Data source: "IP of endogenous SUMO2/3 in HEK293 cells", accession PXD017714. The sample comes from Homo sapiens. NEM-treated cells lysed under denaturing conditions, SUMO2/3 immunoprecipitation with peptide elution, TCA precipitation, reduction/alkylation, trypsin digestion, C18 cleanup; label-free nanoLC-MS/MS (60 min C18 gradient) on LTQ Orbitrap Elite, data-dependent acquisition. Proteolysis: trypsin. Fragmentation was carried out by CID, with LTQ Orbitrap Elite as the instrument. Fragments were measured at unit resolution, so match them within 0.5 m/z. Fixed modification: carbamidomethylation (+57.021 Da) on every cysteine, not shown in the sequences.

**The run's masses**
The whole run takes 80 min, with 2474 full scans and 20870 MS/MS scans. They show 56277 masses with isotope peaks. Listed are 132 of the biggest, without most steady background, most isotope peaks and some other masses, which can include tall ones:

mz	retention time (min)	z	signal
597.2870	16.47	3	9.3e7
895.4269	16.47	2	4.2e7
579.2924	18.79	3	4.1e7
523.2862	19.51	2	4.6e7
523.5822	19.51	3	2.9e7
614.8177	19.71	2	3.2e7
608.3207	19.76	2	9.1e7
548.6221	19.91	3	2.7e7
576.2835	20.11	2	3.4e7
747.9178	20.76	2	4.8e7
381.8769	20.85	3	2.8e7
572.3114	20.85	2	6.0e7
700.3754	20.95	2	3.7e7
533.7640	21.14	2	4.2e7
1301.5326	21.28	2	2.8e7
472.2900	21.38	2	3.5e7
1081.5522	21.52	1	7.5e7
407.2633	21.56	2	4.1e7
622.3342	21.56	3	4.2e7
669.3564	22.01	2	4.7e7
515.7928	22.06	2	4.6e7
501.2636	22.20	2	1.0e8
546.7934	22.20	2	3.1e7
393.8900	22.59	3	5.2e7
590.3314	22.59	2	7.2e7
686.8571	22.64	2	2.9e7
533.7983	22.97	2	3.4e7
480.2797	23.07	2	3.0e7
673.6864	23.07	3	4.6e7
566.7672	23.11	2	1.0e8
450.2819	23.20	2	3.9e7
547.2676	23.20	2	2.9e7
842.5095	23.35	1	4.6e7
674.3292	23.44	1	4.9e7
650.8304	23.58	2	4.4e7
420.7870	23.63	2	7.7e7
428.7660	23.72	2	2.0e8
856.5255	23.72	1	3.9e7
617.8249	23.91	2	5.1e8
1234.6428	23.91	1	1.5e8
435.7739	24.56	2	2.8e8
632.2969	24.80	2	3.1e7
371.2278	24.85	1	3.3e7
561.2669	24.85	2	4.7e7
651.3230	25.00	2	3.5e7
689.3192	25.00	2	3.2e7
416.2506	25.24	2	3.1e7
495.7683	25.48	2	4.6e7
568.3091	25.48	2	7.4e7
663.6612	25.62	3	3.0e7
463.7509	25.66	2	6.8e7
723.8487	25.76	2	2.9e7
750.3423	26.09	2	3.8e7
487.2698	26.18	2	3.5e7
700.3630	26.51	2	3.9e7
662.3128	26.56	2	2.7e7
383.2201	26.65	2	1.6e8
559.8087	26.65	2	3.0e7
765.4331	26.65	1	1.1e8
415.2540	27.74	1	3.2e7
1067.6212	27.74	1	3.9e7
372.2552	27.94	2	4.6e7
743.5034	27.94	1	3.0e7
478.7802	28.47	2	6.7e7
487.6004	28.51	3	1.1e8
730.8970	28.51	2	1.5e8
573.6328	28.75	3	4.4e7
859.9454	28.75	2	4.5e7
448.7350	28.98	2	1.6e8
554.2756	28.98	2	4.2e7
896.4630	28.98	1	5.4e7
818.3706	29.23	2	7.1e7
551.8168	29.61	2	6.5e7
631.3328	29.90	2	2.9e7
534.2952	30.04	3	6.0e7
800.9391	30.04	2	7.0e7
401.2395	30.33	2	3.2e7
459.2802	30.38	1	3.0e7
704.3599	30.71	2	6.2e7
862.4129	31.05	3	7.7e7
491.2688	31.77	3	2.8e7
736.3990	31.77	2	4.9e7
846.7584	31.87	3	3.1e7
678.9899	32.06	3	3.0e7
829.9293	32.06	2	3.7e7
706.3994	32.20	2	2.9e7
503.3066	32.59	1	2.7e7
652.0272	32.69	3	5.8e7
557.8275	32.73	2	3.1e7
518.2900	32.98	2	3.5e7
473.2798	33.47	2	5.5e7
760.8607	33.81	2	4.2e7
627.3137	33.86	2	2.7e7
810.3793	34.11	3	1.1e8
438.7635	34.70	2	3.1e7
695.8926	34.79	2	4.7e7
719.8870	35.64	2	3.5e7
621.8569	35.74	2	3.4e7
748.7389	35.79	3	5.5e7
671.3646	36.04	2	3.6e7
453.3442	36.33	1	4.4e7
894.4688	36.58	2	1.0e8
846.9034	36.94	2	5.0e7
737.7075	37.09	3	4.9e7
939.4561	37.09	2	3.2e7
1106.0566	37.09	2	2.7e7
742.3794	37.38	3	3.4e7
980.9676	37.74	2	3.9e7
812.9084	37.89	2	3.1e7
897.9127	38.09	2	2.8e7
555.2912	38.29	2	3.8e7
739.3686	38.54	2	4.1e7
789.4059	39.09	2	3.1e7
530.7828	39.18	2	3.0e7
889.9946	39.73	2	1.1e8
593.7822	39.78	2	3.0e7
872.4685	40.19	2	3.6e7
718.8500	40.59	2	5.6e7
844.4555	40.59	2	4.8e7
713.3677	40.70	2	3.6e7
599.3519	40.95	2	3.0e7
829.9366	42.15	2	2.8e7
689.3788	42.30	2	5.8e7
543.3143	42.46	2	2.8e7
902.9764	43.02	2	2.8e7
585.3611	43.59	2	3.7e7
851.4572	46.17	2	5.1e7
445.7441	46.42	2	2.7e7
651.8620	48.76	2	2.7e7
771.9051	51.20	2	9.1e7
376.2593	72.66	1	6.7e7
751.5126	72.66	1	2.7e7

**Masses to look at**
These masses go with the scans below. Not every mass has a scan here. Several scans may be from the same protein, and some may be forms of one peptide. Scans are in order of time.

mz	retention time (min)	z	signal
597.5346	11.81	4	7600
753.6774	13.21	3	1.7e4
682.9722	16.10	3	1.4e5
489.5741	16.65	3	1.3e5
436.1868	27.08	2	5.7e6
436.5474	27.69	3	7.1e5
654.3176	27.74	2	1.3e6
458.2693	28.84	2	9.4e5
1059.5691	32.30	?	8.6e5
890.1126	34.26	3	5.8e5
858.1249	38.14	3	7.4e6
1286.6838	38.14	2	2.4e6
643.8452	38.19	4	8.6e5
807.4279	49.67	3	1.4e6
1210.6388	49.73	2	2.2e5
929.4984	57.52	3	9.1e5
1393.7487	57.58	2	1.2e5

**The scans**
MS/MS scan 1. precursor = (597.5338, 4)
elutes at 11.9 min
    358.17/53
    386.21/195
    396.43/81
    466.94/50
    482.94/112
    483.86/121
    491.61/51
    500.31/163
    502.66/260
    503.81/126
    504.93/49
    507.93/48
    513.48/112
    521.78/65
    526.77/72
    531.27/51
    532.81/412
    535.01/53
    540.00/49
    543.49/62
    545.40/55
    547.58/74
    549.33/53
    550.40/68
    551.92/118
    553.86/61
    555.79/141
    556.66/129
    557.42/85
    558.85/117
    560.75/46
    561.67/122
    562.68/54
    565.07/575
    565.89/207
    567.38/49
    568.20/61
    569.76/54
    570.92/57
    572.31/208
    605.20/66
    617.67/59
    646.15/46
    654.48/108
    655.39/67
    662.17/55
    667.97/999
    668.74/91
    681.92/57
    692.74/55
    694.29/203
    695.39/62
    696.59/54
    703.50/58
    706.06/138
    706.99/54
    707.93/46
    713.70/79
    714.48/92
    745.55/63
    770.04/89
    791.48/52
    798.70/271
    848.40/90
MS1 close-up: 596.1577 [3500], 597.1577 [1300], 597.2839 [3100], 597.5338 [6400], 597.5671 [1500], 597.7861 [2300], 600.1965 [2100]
Proposed peptides:
1. AASAAAASAAAASAASGSPGPGEGSAGGEK: 0.60
Assigned peaks: 565.07 y13^2; 605.20 y7; 791.48 y9

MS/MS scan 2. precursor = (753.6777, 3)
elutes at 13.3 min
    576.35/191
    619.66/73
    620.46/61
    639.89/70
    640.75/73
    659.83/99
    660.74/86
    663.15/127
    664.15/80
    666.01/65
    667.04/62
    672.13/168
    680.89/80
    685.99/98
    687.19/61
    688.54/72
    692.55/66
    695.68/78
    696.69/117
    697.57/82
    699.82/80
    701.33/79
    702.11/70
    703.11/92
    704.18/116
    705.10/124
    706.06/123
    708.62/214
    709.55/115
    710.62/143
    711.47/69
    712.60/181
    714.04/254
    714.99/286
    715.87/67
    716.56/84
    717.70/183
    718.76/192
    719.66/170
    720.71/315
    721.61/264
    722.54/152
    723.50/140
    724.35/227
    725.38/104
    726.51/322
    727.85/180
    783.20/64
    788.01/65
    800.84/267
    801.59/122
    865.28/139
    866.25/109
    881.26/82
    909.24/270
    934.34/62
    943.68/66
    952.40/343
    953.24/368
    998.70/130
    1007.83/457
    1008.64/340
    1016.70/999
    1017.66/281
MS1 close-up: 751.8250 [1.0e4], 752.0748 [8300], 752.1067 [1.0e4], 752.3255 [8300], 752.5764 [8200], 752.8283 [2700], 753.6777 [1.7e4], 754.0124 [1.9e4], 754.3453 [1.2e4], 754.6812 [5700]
Proposed peptides:
1. VQQSSESSTSSPSQ(deam)HEATPGAR: 0.90
Assigned peaks: 576.35 y11^2; 701.33 y7; 714.04 y14^2; 720.71 y21^3; 800.84 y16^2; 909.24 y18^2; 934.34 b9; 952.40 y19^2; 1007.83 b20^2; 1016.70 y20^2

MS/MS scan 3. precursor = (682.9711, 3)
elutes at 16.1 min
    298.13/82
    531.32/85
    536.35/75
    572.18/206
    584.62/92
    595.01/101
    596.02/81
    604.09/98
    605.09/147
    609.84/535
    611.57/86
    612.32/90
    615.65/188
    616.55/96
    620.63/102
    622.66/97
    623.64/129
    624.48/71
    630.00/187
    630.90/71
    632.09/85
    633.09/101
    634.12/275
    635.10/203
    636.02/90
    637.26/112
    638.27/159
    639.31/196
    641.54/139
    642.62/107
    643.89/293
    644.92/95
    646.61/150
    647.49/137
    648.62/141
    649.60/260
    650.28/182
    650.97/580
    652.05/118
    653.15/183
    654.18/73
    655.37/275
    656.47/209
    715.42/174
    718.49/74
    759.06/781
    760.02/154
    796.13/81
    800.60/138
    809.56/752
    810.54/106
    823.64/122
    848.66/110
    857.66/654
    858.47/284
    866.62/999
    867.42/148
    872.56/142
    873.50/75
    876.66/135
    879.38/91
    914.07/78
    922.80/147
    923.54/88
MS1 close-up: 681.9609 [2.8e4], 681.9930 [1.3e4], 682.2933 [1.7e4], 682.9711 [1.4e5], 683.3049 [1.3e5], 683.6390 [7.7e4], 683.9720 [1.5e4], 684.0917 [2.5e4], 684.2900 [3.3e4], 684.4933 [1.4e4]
Proposed peptides:
1. DSLNTSENDSEHQTNVTR: 0.90
Assigned peaks: 298.13 b3-H2O; 531.32 b5; 536.35 y9^2; 650.97 y11^2; 715.42 y12^2; 718.49 y6; 759.06 y13^2; 809.56 y14^2; 866.62 y15^2; 914.07 y16-H2O^2

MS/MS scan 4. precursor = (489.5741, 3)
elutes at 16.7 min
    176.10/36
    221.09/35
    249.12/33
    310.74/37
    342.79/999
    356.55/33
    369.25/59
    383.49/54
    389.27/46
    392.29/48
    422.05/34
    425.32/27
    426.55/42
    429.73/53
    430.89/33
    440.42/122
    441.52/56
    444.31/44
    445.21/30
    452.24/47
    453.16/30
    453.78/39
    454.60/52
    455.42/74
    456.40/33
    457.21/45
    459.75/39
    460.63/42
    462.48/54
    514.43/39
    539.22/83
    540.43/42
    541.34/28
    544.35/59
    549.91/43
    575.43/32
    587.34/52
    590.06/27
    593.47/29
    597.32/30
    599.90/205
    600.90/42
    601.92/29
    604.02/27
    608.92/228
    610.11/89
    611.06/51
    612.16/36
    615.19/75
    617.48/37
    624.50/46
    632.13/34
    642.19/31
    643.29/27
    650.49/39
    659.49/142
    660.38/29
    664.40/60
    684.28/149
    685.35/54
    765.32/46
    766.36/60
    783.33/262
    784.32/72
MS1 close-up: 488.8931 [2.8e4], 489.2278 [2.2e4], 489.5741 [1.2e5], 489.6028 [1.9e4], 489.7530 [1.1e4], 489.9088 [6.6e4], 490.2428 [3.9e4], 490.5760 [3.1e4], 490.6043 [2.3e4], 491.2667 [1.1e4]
Proposed peptides:
1. PGTNSTGPAPM(ox)APPR: 0.99
Assigned peaks: 342.79 y6^2; 369.25 y3; 440.42 y4; 457.21 b5; 587.34 y5; 615.19 b7; 684.28 y6; 783.33 b9; 784.32 b9+i

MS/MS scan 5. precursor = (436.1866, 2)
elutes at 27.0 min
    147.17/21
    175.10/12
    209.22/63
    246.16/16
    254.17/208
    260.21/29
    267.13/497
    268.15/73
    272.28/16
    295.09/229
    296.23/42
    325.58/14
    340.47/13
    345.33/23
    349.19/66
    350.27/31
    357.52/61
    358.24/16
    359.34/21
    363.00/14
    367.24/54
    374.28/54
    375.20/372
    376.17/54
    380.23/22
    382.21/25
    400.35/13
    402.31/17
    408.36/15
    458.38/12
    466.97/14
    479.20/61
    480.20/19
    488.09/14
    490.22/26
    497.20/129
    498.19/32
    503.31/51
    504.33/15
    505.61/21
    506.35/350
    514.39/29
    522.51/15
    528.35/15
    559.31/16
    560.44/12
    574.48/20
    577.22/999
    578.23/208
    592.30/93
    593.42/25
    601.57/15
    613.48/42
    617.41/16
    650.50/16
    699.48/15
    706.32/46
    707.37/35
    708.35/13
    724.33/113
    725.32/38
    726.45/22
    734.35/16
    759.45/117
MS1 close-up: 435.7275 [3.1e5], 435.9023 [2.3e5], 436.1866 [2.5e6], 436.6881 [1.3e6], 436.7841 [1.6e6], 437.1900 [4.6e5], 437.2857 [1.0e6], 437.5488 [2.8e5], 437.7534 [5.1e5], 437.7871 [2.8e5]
Proposed peptides:
1. M(ox)SDM(ox)LSR: 0.65
2. M(ox)FPMDSK: 0.15
Assigned peaks (first sequence): 375.20 y3; 376.17 y3+i; 479.20 b4-H2O; 480.20 b4-H2O+i; 497.20 b4; 498.19 b4+i; 592.30 b5-H2O; 593.42 b5-H2O+i; 706.32 y6-H2O; 724.33 y6; 725.32 y6+i

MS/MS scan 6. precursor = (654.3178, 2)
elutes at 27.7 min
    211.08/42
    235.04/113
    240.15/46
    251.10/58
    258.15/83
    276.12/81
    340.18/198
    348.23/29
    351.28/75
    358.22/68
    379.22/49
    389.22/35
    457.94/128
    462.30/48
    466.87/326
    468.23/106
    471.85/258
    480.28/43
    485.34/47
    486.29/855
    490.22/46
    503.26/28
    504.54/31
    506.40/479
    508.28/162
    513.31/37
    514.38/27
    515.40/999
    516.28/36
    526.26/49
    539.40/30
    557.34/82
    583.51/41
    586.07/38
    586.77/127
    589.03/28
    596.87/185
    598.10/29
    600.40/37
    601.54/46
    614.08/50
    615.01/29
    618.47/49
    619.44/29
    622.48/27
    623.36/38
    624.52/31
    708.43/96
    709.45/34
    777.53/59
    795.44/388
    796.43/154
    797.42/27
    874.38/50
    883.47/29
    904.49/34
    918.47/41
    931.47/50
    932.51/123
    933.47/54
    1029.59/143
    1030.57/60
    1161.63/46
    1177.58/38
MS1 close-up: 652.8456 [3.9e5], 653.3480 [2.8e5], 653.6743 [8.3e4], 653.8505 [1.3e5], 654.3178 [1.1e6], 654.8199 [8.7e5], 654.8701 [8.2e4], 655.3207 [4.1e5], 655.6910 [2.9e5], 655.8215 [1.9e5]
Proposed peptides:
1. DYPHSAFTLEK: 0.99
Assigned peaks: 251.10 a2; 258.15 y2-H2O; 276.12 y2; 348.23 a3; 358.22 b3-H2O; 389.22 y3; 457.94 y8-H2O^2; 466.87 y8^2; 490.22 y4; 506.40 y9-H2O^2; 513.31 b4; 515.40 y9^2; 596.87 y10^2; 600.40 b5; 708.43 y6; 709.45 y6+i; 777.53 y7-H2O; 795.44 y7; 796.43 y7+i; 932.51 y8; 933.47 y8+i; 1029.59 y9; 1030.57 y9+i; 1161.63 b10

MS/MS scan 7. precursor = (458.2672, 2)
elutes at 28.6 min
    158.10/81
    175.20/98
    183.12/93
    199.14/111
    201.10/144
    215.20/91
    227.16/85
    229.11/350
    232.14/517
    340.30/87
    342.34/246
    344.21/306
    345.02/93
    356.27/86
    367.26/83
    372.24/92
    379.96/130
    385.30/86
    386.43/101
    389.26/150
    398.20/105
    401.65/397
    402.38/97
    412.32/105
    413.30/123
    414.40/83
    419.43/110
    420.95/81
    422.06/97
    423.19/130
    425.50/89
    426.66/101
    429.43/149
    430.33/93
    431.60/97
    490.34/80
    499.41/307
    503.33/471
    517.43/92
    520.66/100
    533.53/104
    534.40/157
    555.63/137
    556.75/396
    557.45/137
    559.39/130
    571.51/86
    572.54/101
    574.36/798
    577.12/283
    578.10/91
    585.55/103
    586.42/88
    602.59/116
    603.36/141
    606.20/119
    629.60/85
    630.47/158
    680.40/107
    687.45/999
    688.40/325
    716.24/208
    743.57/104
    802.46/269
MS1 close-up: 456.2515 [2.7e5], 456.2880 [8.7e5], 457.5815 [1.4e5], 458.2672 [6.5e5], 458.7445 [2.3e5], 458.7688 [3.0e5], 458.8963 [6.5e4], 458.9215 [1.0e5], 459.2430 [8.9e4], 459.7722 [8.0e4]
Proposed peptides:
1. IDIANTLR: 0.99
Assigned peaks: 158.10 y1-NH3; 175.20 y1; 201.10 a2; 229.11 b2; 342.34 b3; 344.21 y6^2; 372.24 y3-NH3; 389.26 y3; 401.65 y7^2; 413.30 b4; 503.33 y4; 574.36 y5; 687.45 y6; 688.40 y6+i; 802.46 y7

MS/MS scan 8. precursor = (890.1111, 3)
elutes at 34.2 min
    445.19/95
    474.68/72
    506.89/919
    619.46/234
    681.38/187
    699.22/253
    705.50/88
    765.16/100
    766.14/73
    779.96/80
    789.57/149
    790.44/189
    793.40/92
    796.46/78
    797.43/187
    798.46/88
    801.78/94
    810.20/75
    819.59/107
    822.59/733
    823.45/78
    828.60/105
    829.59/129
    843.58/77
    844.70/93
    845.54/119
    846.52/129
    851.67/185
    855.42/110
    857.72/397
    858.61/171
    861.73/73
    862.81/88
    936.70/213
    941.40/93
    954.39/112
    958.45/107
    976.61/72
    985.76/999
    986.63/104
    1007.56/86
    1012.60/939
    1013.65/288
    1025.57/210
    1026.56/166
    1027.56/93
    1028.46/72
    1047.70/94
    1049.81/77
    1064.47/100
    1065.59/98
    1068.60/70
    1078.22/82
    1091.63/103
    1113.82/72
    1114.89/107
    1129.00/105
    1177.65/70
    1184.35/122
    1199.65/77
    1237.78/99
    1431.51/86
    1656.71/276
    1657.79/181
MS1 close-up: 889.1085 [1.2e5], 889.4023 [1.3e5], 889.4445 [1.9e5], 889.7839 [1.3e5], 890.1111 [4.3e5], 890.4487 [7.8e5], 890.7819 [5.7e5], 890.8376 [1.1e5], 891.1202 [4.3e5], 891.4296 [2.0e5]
Proposed peptides:
1. GAAAAATGQPGTAPAGT(ph)PGAPPLAGM(ox)AIVK: 0.85
Assigned peaks: 506.89 y10^2; 619.46 y13^2; 681.38 b9-H2O; 699.22 b9; 705.50 y7; 765.16 b18^2 or y16-H2O^2; 779.96 b20-H3PO4^2; 793.40 b19^2; 796.46 b10; 822.59 y17^2; 828.60 b21-H3PO4^2; 857.72 precursor-H3PO4^3; 936.70 y21-H3PO4^2 or y20^2; 954.39 b12; 976.61 y21-H2O^2; 985.76 y21^2; 1007.56 b13-H2O; 1012.60 y10; 1013.65 y10+i; 1025.57 b13; 1026.56 b13+i; 1049.81 y22^2; 1078.22 y23^2; 1129.00 y24^2; 1199.65 y26^2; 1237.78 y13; 1431.51 b17; 1656.71 b20; 1657.79 b20+i

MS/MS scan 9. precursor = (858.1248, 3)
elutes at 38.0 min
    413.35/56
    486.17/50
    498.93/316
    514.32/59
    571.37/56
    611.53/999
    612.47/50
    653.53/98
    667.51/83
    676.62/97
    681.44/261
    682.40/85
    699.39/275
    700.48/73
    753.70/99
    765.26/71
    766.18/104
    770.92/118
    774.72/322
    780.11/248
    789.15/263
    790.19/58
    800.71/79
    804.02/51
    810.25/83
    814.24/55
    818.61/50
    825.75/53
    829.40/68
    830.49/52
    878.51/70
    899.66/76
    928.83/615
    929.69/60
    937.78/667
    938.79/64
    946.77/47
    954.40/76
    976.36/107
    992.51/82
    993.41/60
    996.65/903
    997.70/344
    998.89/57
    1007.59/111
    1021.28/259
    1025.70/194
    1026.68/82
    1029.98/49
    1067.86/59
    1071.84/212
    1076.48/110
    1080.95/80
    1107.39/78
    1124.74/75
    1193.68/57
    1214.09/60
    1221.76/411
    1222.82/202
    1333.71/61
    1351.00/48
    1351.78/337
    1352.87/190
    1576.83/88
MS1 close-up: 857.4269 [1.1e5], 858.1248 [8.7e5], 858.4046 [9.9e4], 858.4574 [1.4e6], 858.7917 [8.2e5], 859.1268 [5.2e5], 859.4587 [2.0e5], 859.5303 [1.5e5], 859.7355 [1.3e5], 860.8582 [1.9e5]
Compared with scan 8, this peptide measures about 95.96 Da lighter. Recurring here: that scan's b9, b12 and b13. Shifted by that mass, divided by the ion's charge: scan 8's y17^2 to 774.72, y21^2 to 937.78, y23^2 to 1029.98, y24^2 to 1080.95.
Proposed peptides:
1. GAAAAATGQPGTAPAGTPGAPPLAGMAIVK: 0.90
Assigned peaks: 498.93 y10^2; 514.32 b7; 571.37 b8; 611.53 y13^2; 667.51 b17-H2O^2; 676.62 b17^2; 681.44 b9-H2O or y15-H2O^2; 699.39 b9; 700.48 b9+i; 753.70 b19^2; 774.72 y17^2; 780.11 b20-H2O^2; 789.15 b20^2; 810.25 y18^2; 899.66 y9; 937.78 y21^2; 954.40 b12; 992.51 y22-H2O^2; 996.65 y10; 997.70 y10+i; 1007.59 b13-H2O; 1021.28 y23-H2O^2; 1025.70 b13; 1026.68 b13+i; 1029.98 y23^2; 1071.84 y24-H2O^2 or b26^2; 1080.95 y24^2; 1124.74 y12; 1193.68 b15; 1221.76 y13; 1333.71 b17-H2O; 1351.78 b17; 1352.87 b17+i; 1576.83 b20

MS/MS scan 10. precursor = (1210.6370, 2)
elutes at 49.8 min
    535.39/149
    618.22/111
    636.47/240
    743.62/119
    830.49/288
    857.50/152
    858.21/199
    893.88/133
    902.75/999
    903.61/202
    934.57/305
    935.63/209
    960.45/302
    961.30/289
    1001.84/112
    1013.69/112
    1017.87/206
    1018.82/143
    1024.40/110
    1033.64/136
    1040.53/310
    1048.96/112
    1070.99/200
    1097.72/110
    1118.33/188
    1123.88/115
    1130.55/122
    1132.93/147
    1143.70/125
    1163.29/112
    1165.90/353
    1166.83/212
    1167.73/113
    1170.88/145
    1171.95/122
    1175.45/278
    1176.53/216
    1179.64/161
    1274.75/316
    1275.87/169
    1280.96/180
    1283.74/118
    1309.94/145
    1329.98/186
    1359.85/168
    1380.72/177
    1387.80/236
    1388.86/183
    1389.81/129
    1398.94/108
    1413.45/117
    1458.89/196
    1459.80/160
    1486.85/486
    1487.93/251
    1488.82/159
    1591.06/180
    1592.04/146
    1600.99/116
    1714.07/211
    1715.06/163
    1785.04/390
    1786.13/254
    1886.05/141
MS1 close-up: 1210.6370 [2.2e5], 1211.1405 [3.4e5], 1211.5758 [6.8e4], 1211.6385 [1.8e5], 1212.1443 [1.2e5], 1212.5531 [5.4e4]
Proposed peptides:
1. GVTEDDGRPIYALVNLATTSISK: 0.99
Assigned peaks: 535.39 y5; 636.47 y6; 830.49 b8; 857.50 b16^2; 902.75 y17^2; 934.57 y9; 935.63 y9+i; 960.45 y18^2; 1017.87 y19^2; 1033.64 y10; 1040.53 b10; 1132.93 y21^2; 1274.75 b12; 1275.87 b12+i; 1387.80 b13; 1388.86 b13+i; 1458.89 a14; 1486.85 b14; 1487.93 b14+i; 1591.06 y15; 1592.04 y15+i; 1600.99 b15; 1714.07 b16; 1715.06 b16+i; 1785.04 b17; 1886.05 b18

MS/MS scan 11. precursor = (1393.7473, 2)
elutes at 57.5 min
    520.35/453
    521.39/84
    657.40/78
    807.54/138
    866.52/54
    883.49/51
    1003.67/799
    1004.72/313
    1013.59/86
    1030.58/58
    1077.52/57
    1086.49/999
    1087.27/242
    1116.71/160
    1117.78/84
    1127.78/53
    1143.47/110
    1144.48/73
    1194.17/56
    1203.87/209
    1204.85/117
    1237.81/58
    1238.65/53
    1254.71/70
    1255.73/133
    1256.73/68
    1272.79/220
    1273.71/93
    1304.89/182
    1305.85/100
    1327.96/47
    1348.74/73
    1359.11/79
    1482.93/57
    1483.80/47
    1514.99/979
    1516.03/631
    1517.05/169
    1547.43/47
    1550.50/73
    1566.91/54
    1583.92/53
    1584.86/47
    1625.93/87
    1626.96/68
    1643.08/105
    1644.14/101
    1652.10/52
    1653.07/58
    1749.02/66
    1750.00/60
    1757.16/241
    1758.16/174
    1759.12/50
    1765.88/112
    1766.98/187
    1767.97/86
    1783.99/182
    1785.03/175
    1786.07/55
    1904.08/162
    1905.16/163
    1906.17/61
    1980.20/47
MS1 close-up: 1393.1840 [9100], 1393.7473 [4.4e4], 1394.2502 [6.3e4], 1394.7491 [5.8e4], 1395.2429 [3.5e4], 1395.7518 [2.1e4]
Proposed peptides:
1. DWVTNPGLFNQPLTSLPVSSIPIYK: 0.99
Assigned peaks: 520.35 y4; 521.39 y4+i; 807.54 y7; 866.52 b8-NH3; 883.49 b8; 1003.67 y9; 1004.72 y9+i; 1013.59 b9-NH3; 1030.58 b9; 1086.49 y20^2; 1116.71 y10; 1117.78 y10+i; 1127.78 b10-NH3; 1143.47 y21^2; 1203.87 y11; 1204.85 y11+i; 1254.71 b11-H2O; 1255.73 b11-NH3; 1256.73 b11-NH3+i; 1272.79 b11; 1273.71 b11+i; 1304.89 y12; 1305.85 y12+i; 1482.93 b13; 1483.80 b13+i; 1514.99 y14; 1516.03 y14+i; 1566.91 b14-NH3; 1583.92 b14; 1584.86 b14+i; 1625.93 y15-NH3; 1626.96 y15-NH3+i; 1643.08 y15; 1644.14 y15+i; 1653.07 b15-H2O; 1757.16 y16; 1758.16 y16+i; 1765.88 b16-H2O; 1766.98 b16-NH3; 1767.97 b16-NH3+i; 1783.99 b16; 1785.03 b16+i; 1904.08 y17; 1905.16 y17+i; 1980.20 b18

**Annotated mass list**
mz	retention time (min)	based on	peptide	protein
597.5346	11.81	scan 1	AASAAAASAAAASAASGSPGPGEGSAGGEK (uncertain)	TRIM28, if the peptide is right
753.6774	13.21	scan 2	VQQSSESSTSSPSQ(deam)HEATPGAR	ZC3H11A (or a close relative)
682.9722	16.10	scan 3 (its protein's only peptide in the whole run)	DSLNTSENDSEHQTNVTR	ATF7IP2 (rests on one peptide)
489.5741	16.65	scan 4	PGTNSTGPAPM(ox)APPR	TRIM28
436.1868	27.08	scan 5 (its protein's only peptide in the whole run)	M(ox)SDM(ox)LSR (uncertain)	DCAF6, if the peptide is right (rests on one peptide)
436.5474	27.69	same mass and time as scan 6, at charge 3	DYPHSAFTLEK	NAB1
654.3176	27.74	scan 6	DYPHSAFTLEK	NAB1
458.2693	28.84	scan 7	IDIANTLR	GTF2IRD1
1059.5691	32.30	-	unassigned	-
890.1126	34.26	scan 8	GAAAAATGQPGTAPAGT(ph)PGAPPLAGM(ox)AIVK	TRIM28
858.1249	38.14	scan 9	GAAAAATGQPGTAPAGTPGAPPLAGMAIVK	TRIM28
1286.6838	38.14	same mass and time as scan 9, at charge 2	GAAAAATGQPGTAPAGTPGAPPLAGMAIVK	TRIM28
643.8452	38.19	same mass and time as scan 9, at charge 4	GAAAAATGQPGTAPAGTPGAPPLAGMAIVK	TRIM28
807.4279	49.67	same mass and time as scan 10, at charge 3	GVTEDDGRPIYALVNLATTSISK	NSMCE1
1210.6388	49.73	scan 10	GVTEDDGRPIYALVNLATTSISK	NSMCE1
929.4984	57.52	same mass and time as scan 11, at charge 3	DWVTNPGLFNQPLTSLPVSSIPIYK	NAB1
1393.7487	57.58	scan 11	DWVTNPGLFNQPLTSLPVSSIPIYK	NAB1

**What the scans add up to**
- Scans 4, 8 and 9: 2 peptides of Transcription intermediary factor 1-beta (TRIM28, Q13263). These scans cover residues 413-427 and 525-554 of its 835 residues. Scan 1 may belong here too.
- Scans 6 and 11: 2 peptides of NGFI-A-binding protein 1 (NAB1, Q13506). These scans cover residues 74-98 and 466-476 of its 487 residues.